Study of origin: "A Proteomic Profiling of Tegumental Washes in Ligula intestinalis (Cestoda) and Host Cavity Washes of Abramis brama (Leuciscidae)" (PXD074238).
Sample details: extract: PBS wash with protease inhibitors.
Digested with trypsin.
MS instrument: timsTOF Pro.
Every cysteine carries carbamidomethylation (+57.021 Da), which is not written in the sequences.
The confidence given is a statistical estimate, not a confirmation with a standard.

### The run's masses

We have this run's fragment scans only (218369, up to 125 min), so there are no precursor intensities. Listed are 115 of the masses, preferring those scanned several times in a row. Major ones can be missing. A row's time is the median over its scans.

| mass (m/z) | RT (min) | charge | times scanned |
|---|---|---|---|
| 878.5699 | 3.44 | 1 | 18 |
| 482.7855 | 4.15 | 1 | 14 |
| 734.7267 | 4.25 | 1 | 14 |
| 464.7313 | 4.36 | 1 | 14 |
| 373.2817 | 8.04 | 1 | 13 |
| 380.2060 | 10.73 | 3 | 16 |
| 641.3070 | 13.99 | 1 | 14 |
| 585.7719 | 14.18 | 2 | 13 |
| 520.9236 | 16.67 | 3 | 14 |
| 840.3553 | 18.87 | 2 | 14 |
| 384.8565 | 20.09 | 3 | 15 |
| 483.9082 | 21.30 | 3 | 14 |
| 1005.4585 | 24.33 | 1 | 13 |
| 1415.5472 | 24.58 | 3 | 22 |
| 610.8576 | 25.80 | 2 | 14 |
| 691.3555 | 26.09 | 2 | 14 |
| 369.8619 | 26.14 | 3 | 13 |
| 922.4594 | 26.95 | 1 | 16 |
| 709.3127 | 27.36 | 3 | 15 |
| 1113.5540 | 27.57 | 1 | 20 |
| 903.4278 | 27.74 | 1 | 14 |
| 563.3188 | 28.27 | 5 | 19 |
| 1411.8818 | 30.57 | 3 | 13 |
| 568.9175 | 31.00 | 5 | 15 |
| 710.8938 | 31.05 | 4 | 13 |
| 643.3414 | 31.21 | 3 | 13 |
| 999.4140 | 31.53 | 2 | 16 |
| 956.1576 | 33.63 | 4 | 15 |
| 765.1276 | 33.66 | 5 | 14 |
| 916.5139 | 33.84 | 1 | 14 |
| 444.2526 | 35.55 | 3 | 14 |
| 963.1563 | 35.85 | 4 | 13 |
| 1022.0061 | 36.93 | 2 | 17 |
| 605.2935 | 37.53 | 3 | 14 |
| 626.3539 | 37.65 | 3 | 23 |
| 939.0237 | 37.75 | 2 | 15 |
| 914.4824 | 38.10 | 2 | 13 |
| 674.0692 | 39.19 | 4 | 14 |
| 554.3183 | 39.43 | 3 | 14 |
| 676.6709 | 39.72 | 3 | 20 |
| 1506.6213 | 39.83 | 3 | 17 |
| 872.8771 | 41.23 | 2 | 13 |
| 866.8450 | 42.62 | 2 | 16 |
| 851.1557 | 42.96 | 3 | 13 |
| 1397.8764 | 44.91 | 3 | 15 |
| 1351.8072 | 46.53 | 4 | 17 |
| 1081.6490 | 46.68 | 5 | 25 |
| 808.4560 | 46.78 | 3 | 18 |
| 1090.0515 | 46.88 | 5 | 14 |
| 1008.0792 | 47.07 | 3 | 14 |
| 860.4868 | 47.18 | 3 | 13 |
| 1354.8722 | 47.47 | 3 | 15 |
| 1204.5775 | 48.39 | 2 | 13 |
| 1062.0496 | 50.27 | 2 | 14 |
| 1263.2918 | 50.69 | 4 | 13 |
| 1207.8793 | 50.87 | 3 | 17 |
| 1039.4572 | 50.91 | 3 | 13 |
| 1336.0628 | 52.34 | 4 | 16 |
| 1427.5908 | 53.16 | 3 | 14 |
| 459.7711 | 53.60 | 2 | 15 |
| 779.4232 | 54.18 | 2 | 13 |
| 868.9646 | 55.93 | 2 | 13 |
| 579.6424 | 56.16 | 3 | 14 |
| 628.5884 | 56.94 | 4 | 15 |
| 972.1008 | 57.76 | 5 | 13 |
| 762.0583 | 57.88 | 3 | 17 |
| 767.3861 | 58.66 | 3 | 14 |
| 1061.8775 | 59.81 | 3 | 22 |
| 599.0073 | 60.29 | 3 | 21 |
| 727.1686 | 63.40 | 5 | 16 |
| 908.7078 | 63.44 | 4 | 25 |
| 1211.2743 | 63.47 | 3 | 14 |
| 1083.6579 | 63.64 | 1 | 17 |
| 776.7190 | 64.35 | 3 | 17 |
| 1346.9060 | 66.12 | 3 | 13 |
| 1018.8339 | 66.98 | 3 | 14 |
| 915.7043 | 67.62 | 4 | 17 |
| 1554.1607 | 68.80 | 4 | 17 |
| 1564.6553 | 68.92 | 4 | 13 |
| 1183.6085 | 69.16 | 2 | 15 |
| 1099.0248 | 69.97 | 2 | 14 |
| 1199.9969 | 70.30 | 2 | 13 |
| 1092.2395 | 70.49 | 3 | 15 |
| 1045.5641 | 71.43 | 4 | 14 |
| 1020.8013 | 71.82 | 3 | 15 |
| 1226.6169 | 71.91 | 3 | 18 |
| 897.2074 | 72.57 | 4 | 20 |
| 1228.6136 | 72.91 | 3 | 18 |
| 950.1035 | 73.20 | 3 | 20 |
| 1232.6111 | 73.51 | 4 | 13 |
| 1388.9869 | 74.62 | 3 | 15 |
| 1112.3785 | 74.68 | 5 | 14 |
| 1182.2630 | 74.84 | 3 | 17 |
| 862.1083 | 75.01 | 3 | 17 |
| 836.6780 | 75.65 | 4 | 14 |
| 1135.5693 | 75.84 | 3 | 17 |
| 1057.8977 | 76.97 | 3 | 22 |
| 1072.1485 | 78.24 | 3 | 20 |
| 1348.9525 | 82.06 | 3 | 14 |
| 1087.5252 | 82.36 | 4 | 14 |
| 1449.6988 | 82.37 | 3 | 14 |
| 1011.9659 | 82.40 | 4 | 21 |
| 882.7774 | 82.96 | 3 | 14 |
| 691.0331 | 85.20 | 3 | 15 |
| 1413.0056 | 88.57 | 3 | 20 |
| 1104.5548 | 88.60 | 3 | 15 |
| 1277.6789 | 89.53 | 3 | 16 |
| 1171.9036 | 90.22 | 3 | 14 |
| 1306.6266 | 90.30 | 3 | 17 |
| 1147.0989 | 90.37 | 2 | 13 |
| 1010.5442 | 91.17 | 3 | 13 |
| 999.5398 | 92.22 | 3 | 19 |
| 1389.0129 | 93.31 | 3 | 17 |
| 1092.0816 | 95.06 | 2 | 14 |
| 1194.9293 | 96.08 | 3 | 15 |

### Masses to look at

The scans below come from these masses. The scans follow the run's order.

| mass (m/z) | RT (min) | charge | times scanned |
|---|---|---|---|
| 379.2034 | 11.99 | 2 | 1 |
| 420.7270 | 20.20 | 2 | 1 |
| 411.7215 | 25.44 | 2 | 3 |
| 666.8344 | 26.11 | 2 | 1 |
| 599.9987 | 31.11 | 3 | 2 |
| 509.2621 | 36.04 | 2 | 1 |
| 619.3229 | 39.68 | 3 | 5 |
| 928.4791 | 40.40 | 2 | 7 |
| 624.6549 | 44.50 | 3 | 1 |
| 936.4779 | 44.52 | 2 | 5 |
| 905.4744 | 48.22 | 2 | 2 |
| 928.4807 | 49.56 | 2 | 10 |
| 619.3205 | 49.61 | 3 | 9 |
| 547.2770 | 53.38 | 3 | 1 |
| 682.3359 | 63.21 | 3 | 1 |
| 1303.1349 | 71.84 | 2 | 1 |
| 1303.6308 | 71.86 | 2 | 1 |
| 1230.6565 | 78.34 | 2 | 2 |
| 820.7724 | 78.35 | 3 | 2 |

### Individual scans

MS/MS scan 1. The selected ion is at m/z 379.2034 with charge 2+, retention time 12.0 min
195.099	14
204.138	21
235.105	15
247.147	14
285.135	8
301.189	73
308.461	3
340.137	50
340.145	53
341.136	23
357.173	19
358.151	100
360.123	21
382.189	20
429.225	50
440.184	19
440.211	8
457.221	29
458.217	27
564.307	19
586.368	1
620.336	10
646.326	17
Ranking: {"HGYVPGK": "55%", "none of these": "45%"}
Marked peaks:
y2: 204.138
y3: 301.189
b3-H2O: 340.137
b3: 358.151
a4: 429.225
b4: 457.221
y6: 620.336

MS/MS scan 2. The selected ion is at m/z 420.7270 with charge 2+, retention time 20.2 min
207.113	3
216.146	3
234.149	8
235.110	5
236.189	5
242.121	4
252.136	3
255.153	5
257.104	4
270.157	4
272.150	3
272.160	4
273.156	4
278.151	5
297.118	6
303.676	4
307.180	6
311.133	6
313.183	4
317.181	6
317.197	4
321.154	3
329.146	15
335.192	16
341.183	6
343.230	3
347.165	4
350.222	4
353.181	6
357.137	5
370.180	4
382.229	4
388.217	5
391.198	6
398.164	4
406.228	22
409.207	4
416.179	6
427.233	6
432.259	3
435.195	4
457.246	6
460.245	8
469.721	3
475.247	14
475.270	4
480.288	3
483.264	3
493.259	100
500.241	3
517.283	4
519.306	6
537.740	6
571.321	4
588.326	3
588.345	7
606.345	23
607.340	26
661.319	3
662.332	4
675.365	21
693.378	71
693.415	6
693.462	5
Ranking: {"FSISATSK": "99%"}
Marked peaks:
a2: 207.113
b2: 235.110
int. ISA: 272.160
y6²⁺: 303.676
y3-H2O: 317.181
y3: 335.192
y4-H2O: 388.217
y4: 406.228
y5-H2O: 475.247
y5: 493.259
y6-H2O: 588.326
y6: 606.345
y7-H2O: 675.365
y7: 693.378

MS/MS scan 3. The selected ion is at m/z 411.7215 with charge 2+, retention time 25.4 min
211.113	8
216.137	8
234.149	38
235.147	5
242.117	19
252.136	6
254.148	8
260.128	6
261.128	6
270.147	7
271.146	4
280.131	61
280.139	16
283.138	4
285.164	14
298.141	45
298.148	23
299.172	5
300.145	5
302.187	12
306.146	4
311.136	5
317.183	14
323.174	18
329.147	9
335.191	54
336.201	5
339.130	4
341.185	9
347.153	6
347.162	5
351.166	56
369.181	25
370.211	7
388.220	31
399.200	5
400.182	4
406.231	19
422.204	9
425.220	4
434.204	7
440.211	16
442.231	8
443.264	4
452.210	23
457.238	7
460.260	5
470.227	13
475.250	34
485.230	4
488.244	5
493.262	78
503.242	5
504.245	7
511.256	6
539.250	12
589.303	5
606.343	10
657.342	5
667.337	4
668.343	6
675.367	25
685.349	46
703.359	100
Relative to scan 2, this peptide measures about 18.01 Da lighter. The peaks in common include scan 2's y3, y4, y5 and y6. Moved by the same mass: that scan's y7 to 675.367.
Ranking: {"FS[Dehydrated]ISATSK": "85%", "none of these": "15%"}
Marked peaks:
y2-H2O: 216.137
y2: 234.149
int. S[Dehydrated]IS-H2O: 252.136
int. S[Dehydrated]IS: 270.147
a3: 302.187
y3-H2O: 317.183
y3: 335.191
int. S[Dehydrated]ISA: 341.185
int. SATS: 347.153
y4-H2O: 388.220
b4-H2O: 399.200
y4: 406.231
y5-H2O: 475.250
b5: 488.244
y5: 493.262
b6: 589.303
y6: 606.343
y7: 675.367

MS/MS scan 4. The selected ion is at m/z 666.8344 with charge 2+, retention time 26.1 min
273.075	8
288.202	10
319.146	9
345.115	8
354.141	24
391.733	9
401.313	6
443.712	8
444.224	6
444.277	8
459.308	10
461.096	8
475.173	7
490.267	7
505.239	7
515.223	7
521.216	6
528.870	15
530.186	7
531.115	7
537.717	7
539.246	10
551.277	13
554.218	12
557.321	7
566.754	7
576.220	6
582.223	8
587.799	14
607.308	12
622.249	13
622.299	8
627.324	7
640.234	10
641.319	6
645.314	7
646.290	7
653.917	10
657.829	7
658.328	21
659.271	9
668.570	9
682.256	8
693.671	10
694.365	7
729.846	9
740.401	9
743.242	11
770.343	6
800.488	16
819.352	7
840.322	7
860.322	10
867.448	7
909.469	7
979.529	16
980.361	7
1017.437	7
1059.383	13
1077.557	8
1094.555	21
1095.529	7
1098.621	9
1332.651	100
Ranking: {"THDGQTEYLIR": "90%"}
Marked peaks:
y2: 288.202
b3: 354.141
y8²⁺: 490.267
b5-H2O: 521.216
y10-H2O²⁺: 607.308
prec-H2O²⁺: 657.829
prec-NH3²⁺: 658.328
y8: 979.529
y9: 1094.555

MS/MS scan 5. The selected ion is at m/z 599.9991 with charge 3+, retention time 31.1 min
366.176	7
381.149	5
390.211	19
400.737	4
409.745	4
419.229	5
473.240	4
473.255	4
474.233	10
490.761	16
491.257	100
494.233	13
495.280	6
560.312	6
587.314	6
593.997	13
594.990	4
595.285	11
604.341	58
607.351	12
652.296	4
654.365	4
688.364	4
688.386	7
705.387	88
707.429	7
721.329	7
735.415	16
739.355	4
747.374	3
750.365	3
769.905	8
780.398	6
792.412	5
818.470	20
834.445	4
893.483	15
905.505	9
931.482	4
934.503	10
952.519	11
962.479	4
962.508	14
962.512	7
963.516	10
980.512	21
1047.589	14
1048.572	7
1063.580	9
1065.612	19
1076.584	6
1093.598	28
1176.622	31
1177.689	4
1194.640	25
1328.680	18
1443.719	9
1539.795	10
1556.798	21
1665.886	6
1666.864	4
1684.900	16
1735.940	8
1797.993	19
Ranking: {"LKLDHQTGSLTITNTR": "99%"}
Marked peaks:
int. LDH: 366.176
int. DHQ: 381.149
y3: 390.211
y7-H2O²⁺: 400.737
y7²⁺: 409.745
y4-H2O: 473.240
y9-NH3²⁺: 473.255
y4-NH3: 474.233
b9²⁺: 490.761
y4: 491.257
int. LDHQ: 494.233
y5-NH3: 587.314
prec-H2O³⁺: 593.997
y5: 604.341
b5: 607.351
b12²⁺: 654.365
y6-NH3: 688.364
y6: 705.387
b6: 735.415
y14-H2O²⁺: 769.905
y7: 818.470
y15-NH3²⁺: 834.445
b8: 893.483
y8: 905.505
a9: 952.519
b9-H2O: 962.508
y9: 962.512
b9-H2O iso1: 963.516
b9: 980.512
y10: 1063.580
b10-NH3: 1076.584
b10: 1093.598
b11-H2O: 1176.622
b11: 1194.640
y12: 1328.680
y13: 1443.719
y14-NH3: 1539.795
y14: 1556.798
y15-H2O: 1666.864
y15: 1684.900

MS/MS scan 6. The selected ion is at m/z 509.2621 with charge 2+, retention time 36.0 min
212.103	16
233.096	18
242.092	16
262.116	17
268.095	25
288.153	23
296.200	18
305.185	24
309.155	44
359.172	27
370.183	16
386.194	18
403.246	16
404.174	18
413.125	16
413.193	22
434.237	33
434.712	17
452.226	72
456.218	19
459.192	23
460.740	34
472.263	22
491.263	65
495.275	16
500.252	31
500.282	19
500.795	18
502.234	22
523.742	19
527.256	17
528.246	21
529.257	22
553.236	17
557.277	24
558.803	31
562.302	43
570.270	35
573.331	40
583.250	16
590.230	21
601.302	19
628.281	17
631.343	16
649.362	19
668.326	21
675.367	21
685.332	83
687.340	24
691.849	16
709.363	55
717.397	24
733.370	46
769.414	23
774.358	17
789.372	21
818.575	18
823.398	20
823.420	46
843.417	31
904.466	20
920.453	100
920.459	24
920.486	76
Ranking: {"PPNFAGTWK": "99%"}
Marked peaks:
b3: 309.155
int. PNF: 359.172
y3: 434.237
y8-NH3²⁺: 452.226
b4: 456.218
y8²⁺: 460.740
y4: 491.263
prec-H2O²⁺: 500.252
b5: 527.256
y5: 562.302
b7: 685.332
y6: 709.363
y7: 823.420
y8: 920.459

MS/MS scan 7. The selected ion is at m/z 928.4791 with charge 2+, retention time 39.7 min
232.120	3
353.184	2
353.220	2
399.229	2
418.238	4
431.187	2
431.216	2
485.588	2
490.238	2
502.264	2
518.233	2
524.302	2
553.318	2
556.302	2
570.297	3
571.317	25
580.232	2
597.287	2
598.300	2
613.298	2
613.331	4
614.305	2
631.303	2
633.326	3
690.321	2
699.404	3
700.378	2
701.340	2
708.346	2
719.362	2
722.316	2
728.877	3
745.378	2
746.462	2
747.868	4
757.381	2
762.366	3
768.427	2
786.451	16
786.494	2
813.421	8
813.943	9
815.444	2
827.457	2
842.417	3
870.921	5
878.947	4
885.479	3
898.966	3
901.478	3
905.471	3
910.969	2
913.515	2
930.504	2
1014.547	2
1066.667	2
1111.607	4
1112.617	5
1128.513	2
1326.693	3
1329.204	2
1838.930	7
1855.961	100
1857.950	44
Ranking: {"VMLGETNPIDSKPGT[Formyl]IR": "85%", "none of these": "15%"}
Marked peaks:
y3-H2O: 399.229
y5-H2O: 553.318
y10²⁺: 556.302
y5: 571.317
b6-H2O: 613.298
y11²⁺: 613.331
b6: 631.303
y6: 699.404
y13-H2O²⁺: 719.362
y14-H2O²⁺: 747.868
y7-H2O: 768.427
y7: 786.451
y15²⁺: 813.421
b8: 842.417
y16²⁺: 878.947
y8: 901.478
y9: 1014.547
y10: 1111.607
y10 iso1: 1112.617
y12: 1326.693
prec: 1855.961

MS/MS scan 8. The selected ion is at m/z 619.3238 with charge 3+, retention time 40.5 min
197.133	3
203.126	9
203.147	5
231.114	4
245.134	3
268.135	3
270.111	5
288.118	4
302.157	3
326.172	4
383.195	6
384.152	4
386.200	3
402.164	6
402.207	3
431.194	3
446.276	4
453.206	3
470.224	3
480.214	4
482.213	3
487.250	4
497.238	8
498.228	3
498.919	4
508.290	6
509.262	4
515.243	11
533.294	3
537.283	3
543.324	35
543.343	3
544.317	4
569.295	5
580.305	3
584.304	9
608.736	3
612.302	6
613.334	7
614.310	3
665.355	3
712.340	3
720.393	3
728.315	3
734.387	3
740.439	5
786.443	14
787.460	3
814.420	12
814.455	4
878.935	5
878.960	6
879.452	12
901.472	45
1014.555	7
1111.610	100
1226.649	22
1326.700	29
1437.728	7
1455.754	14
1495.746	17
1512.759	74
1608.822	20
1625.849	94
Same neutral mass as scan 7, at another charge. A modification may sit on another residue here, which would move the fragments between the two sites. Shared peaks include scan 7's y7, y8, y9, y10, y11²⁺, y12 and y16²⁺.
Ranking: {"VMLGETNPIDS[Formyl]KPGTIR": "80%", "VMLGETNPIDSK[Formyl]PGTIR": "10%"}
Marked peaks for the first candidate:
b2: 231.114
int. GET-H2O: 270.111
int. GET: 288.118
int. PID: 326.172
int. GETN: 402.164
int. MLGE: 431.194
y4: 446.276
y5: 543.324
int. PIDS[Formyl]K: 569.295
y11²⁺: 613.334
b7-NH3: 728.315
y7: 786.443
y16²⁺: 878.960
y8: 901.472
y9: 1014.555
y10: 1111.610
y12: 1326.700
y13-H2O: 1437.728
y13: 1455.754
y14-NH3: 1495.746
y14: 1512.759
y15-NH3: 1608.822
y15: 1625.849

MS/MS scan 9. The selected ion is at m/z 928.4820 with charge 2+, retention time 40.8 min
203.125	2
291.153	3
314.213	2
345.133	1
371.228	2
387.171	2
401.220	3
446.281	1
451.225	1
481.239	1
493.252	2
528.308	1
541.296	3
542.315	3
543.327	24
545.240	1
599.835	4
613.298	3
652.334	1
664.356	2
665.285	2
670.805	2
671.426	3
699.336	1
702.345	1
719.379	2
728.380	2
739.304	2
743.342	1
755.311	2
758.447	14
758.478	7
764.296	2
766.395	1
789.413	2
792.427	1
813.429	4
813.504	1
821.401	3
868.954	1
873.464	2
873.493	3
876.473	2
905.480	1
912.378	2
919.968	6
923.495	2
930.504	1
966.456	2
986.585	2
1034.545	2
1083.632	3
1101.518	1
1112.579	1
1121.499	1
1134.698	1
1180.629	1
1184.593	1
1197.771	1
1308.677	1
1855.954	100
Ranking: {"VMLGET[Formyl]NPIDSKPGTIR": "80%", "none of these": "20%"}
Marked peaks:
a2: 203.125
b4: 401.220
y4: 446.281
y10²⁺: 542.315
y5: 543.327
y6: 671.426
y13-H2O²⁺: 719.379
y13²⁺: 728.380
y7: 758.447
y15²⁺: 813.429
y8: 873.493
prec-NH3²⁺: 919.968
b9-NH3: 966.456
y9: 986.585
y10: 1083.632
y11-NH3: 1180.629
y12-H2O: 1308.677

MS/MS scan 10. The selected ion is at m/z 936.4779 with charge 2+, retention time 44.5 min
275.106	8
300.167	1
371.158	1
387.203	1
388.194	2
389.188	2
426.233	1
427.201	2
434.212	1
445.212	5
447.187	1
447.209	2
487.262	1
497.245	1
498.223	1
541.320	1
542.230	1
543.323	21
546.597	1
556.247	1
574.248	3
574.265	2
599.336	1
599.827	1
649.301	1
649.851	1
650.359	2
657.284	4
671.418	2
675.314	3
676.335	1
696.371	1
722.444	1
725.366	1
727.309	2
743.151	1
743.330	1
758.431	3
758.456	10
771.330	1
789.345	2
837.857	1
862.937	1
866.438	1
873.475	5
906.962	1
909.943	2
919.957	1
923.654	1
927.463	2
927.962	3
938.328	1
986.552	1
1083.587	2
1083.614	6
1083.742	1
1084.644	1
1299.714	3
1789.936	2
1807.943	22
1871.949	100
Ranking: {"[Formyl]-VM[Oxidation]LGETNPIDSKPGTIR": "85%", "none of these": "15%"}
Marked peaks:
b2: 275.106
b3: 388.194
int. TNPI: 426.233
b4-H2O: 427.201
b4: 445.212
int. M[Oxidation]LGE: 447.187
y5: 543.323
b5-H2O: 556.247
b5: 574.248
y11²⁺: 599.336
y12²⁺: 649.851
b6-H2O: 657.284
y6: 671.418
b6: 675.314
y7: 758.456
b7-H2O: 771.330
b7: 789.345
y8: 873.475
prec-H2O²⁺: 927.463
prec-NH3²⁺: 927.962
y9: 986.552
y10: 1083.614
prec: 1871.949

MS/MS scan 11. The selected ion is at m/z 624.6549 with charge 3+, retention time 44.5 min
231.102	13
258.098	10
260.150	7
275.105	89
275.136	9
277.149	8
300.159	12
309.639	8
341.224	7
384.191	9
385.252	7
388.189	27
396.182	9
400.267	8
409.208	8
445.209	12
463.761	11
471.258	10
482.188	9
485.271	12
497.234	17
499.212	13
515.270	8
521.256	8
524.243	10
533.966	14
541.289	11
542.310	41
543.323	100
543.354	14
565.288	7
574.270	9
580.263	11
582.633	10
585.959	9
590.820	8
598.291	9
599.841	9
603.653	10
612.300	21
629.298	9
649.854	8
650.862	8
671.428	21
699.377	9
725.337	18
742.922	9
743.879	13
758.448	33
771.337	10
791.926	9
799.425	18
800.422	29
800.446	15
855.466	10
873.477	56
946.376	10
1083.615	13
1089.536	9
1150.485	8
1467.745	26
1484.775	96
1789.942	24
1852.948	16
Same neutral mass as scan 10, in a different charge state and at about the same time. Shared peaks include scan 10's b2, b3, b4, y5, y7, y8, y10 and y12²⁺.
Ranking: {"[Formyl]-VM[Oxidation]LGETNPIDSKPGTIR": "90%"}
Marked peaks:
b2: 275.105
b3: 388.189
b4: 445.209
y9-NH3²⁺: 485.271
y10²⁺: 542.310
y5: 543.323
y11-NH3²⁺: 590.820
y12²⁺: 649.854
y7: 758.448
b7-H2O: 771.337
y15²⁺: 799.425
y8-H2O: 855.466
y8: 873.477
y10: 1083.615
y14-NH3: 1467.745
y14: 1484.775

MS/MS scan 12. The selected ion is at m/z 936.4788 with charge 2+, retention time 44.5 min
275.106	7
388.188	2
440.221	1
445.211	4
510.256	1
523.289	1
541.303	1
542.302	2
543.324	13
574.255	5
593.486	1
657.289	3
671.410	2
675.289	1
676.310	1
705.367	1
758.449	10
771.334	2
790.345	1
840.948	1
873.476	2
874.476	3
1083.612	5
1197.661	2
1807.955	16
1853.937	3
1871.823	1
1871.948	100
The same neutral mass as scan 11, at another charge and at about the same time. The peaks in common include scan 11's b2, b3, b4, y5, y7, y8, y10 and y10²⁺.
Ranking: {"[Formyl]-VM[Oxidation]LGETNPIDSKPGTIR": "90%"}
Marked peaks:
b2: 275.106
b3: 388.188
b4: 445.211
b5-CH4SO: 510.256
y10²⁺: 542.302
y5: 543.324
b5: 574.255
b6-H2O: 657.289
y6: 671.410
y13-H2O²⁺: 705.367
y7: 758.449
b7-H2O: 771.334
y8: 873.476
y10: 1083.612
y11: 1197.661
prec: 1871.948

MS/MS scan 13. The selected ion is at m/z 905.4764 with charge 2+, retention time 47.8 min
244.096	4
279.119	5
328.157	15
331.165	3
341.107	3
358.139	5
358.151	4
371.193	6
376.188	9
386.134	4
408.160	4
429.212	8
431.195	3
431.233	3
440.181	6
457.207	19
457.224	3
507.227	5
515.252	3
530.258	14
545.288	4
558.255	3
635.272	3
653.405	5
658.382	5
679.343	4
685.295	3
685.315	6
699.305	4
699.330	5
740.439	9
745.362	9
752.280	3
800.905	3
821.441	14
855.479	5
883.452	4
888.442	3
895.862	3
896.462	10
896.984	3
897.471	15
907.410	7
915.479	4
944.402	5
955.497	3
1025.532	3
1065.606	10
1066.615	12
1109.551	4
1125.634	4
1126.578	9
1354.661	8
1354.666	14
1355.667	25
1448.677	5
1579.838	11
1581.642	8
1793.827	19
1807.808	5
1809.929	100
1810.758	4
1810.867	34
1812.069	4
Ranking: {"VMLGETNPIDSKPGT[Dehydrated]IR": "35%", "none of these": "65%"}
Marked peaks:
b5: 530.258
y6: 653.405
y7: 740.439
b7: 745.362
y8: 855.479
prec-H2O²⁺: 896.462
prec-NH3²⁺: 896.984
b9: 955.497
y10: 1065.606
y10 iso1: 1066.615
y15: 1579.838

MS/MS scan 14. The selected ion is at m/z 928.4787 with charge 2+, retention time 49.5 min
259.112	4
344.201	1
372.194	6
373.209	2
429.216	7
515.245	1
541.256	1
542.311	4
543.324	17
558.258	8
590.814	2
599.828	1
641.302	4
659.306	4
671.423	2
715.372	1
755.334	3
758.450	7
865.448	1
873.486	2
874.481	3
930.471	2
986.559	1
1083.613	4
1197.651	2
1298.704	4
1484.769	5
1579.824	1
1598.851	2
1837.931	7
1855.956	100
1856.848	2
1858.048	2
Against scan 10, the neutral mass is about 16.00 Da lighter. Recurring here: scan 10's y5, y6, y7, y9 and y10. Moved by the same mass: scan 10's b2 to 259.112, b3 to 372.194, b4 to 429.216, b5 to 558.258, b6 to 659.306.
Ranking: {"[Formyl]-VMLGETNPIDSKPGTIR": "90%"}
Marked peaks:
b2: 259.112
a3: 344.201
b3: 372.194
b4: 429.216
y10²⁺: 542.311
y5: 543.324
b5: 558.258
y11-NH3²⁺: 590.814
b6: 659.306
y6: 671.423
b7-H2O: 755.334
y7: 758.450
y9: 986.559
y10: 1083.613
y11: 1197.651
y12: 1298.704
y14: 1484.769
prec: 1855.956

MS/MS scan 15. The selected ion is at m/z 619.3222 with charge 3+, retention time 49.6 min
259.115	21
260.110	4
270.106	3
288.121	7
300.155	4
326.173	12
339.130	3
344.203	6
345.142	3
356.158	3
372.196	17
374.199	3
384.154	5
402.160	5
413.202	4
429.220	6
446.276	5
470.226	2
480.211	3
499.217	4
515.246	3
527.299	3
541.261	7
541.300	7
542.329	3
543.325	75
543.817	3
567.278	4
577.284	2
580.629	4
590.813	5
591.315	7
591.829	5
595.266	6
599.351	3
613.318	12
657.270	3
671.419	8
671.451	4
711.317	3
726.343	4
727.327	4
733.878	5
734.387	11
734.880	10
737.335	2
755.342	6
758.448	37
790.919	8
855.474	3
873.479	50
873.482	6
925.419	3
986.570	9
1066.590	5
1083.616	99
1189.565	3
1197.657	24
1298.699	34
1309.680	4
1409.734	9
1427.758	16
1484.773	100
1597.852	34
Same neutral mass as scan 14, in a different charge state and at about the same time. Recurring here: scan 14's y5, y6, y7, y9, y10, y11, y12 and y14.
Ranking: {"[Formyl]-VMLGETNPIDSKPGTIR": "85%", "none of these": "15%"}
Marked peaks:
b2: 259.115
int. GET-H2O: 270.106
int. GET: 288.121
int. LGE: 300.155
int. PID: 326.173
a3: 344.203
int. ETN: 345.142
b3: 372.196
int. GETN: 402.160
int. PIDS: 413.202
b4: 429.220
y4: 446.276
int. PIDSK: 541.300
y5: 543.325
y11-NH3²⁺: 590.813
y11-NH3²⁺ iso1: 591.315
prec-H2O³⁺: 613.318
y6: 671.419
y14-H2O²⁺: 733.878
b7-H2O: 755.342
y7: 758.448
y15-NH3²⁺: 790.919
y8-H2O: 855.474
y8: 873.479
y9: 986.570
y10-NH3: 1066.590
y10: 1083.616
y11: 1197.657
y12: 1298.699
y13-H2O: 1409.734
y13: 1427.758
y14: 1484.773
y15: 1597.852

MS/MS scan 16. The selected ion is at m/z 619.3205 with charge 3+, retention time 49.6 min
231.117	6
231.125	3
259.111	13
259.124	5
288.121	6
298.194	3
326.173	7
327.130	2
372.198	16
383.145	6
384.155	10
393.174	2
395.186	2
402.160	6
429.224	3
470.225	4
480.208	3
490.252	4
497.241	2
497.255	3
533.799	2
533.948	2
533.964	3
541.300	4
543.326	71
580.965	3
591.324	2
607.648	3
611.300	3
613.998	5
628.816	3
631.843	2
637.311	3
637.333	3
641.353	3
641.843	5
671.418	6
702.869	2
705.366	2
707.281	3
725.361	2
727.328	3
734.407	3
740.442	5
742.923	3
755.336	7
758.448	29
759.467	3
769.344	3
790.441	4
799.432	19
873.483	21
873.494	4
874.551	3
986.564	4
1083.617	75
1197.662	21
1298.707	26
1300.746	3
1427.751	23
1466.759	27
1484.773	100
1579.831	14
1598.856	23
The same neutral mass as scan 14, at another charge and at about the same time. The peaks in common include that scan's y5, y6, y7, y9, y10, y11, y12 and y14.
Ranking: {"[Formyl]-VMLGETNPIDSKPGTIR": "85%", "none of these": "15%"}
Marked peaks:
a2: 231.117
b2: 259.111
int. GET: 288.121
int. PID: 326.173
b3: 372.198
int. GETN: 402.160
y10-NH3²⁺: 533.799
int. PIDSK: 541.300
y5: 543.326
y6: 671.418
b14-H2O²⁺: 725.361
y7-H2O: 740.442
b7-H2O: 755.336
y7: 758.448
y15²⁺: 799.432
y8: 873.483
y9: 986.564
y10: 1083.617
y11: 1197.662
y12: 1298.707
y13: 1427.751
y14-H2O: 1466.759
y14: 1484.773

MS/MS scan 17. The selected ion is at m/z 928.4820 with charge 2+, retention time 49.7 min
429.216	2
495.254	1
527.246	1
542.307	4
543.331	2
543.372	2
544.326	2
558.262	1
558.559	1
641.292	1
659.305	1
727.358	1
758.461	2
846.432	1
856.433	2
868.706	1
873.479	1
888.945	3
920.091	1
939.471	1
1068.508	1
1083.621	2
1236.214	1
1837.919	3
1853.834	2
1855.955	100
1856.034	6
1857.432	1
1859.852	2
Ranking: {"[Formyl]-VMLGETNPIDSKPGTIR": "35%", "none of these": "65%"}
Marked peaks:
b4: 429.216
y10²⁺: 542.307
y5: 543.331
b5: 558.262
b6-H2O: 641.292
b6: 659.305
y7: 758.461
y16-NH3²⁺: 856.433
y8: 873.479
y10: 1083.621
prec: 1855.955

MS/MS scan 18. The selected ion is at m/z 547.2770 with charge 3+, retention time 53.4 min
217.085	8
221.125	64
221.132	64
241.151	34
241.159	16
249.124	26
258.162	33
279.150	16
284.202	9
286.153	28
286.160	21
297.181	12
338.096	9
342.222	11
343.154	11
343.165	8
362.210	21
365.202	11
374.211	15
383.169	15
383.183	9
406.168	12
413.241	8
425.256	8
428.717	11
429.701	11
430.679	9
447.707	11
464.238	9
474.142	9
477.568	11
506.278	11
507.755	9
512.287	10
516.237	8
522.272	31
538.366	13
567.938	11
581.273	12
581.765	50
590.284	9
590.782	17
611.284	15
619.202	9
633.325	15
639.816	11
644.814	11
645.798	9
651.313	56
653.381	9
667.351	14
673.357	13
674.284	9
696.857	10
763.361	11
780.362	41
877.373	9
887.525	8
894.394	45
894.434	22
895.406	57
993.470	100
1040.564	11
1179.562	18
Ranking: not identified

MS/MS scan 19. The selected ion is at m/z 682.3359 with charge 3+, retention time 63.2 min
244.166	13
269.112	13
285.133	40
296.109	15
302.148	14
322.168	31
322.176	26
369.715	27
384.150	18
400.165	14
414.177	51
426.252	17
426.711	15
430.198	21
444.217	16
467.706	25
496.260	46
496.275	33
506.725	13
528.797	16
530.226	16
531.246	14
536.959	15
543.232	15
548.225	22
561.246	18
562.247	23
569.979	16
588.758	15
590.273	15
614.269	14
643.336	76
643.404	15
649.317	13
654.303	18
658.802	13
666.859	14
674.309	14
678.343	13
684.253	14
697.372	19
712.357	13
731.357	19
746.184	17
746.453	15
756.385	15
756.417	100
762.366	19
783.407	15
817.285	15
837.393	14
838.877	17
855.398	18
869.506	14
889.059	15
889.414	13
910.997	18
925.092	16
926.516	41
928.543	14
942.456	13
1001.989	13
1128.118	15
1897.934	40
Ranking: no reliable match

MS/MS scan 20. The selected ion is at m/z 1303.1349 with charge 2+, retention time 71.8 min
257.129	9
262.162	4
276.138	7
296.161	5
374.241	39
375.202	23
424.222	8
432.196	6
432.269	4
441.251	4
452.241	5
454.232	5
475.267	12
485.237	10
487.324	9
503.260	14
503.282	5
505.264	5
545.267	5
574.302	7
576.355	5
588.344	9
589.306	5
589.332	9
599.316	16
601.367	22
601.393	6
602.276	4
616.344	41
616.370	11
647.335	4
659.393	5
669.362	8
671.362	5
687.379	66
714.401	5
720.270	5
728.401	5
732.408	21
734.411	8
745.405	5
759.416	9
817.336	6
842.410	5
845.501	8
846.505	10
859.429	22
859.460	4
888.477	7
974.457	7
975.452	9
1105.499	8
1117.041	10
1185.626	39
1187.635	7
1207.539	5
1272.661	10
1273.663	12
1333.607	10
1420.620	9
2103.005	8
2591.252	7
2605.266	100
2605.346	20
Ranking: no reliable match

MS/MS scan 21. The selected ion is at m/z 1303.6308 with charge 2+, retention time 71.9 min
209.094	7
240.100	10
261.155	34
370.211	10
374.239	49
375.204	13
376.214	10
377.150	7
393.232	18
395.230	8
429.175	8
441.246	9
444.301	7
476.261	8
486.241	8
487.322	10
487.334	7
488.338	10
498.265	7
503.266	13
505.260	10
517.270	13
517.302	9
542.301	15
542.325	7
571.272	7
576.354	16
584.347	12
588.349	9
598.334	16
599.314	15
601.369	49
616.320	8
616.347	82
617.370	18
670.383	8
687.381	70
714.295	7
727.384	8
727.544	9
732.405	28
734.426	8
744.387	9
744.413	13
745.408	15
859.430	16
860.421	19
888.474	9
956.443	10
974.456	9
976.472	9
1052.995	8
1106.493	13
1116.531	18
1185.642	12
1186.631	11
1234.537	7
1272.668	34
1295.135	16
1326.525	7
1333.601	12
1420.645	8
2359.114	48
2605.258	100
Ranking: {"VFQQLAGDDMEVSPKELMTILNK": "90%"}
Marked peaks:
y2: 261.155
int. QQL: 370.211
y3: 374.239
b3: 375.204
int. QQLA: 441.246
b4-NH3: 486.241
y4: 487.322
b4: 503.266
a5: 588.349
b5-H2O: 598.334
b5-NH3: 599.314
b5: 616.347
b6: 687.381
b7-NH3: 727.384
b7: 744.413
b8: 859.430
b9-H2O: 956.443
b9: 974.456
b11: 1234.537
prec-NH3²⁺: 1295.135
b12: 1333.601
b13: 1420.645

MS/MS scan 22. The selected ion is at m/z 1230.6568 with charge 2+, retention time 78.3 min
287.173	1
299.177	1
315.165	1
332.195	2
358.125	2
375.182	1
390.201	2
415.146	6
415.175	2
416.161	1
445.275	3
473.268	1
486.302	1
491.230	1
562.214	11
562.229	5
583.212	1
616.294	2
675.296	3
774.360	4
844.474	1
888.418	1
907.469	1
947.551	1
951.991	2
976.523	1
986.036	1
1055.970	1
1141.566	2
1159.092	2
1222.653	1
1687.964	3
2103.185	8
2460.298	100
Ranking: no confident match

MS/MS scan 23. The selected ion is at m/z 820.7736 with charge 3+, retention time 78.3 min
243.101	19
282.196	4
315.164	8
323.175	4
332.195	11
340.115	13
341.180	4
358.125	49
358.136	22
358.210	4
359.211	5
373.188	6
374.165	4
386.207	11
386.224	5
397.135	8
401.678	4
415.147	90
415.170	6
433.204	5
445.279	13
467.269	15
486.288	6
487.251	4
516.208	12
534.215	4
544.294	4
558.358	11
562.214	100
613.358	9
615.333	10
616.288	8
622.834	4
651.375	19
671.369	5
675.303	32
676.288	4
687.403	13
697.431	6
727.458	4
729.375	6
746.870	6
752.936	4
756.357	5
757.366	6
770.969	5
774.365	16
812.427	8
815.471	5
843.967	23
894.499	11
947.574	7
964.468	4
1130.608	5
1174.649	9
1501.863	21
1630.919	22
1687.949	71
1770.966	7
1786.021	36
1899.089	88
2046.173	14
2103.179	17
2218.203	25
Ranking: none found

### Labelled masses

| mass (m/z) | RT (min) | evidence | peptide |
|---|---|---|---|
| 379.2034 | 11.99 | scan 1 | HGYVPGK (uncertain) |
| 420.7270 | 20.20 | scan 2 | FSISATSK |
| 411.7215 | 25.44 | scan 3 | FS[Dehydrated]ISATSK |
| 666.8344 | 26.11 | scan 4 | THDGQTEYLIR |
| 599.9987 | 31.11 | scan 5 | LKLDHQTGSLTITNTR |
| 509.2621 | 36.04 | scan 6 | PPNFAGTWK |
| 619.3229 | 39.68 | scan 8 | VMLGETNPIDS[Formyl]KPGTIR (site uncertain) |
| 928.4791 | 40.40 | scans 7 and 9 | VMLGETNPIDSKPGT[Formyl]IR |
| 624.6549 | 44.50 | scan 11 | [Formyl]-VM[Oxidation]LGETNPIDSKPGTIR |
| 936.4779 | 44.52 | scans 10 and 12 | [Formyl]-VM[Oxidation]LGETNPIDSKPGTIR |
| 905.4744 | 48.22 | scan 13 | VMLGETNPIDSKPGT[Dehydrated]IR (only a guess) |
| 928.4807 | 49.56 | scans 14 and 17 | [Formyl]-VMLGETNPIDSKPGTIR |
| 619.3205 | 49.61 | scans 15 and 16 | [Formyl]-VMLGETNPIDSKPGTIR |
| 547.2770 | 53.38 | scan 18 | unknown |
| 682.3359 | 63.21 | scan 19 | unknown |
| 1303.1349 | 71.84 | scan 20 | unknown |
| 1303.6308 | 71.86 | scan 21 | VFQQLAGDDMEVSPKELMTILNK |
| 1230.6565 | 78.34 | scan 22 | unknown |
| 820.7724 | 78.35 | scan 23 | unknown |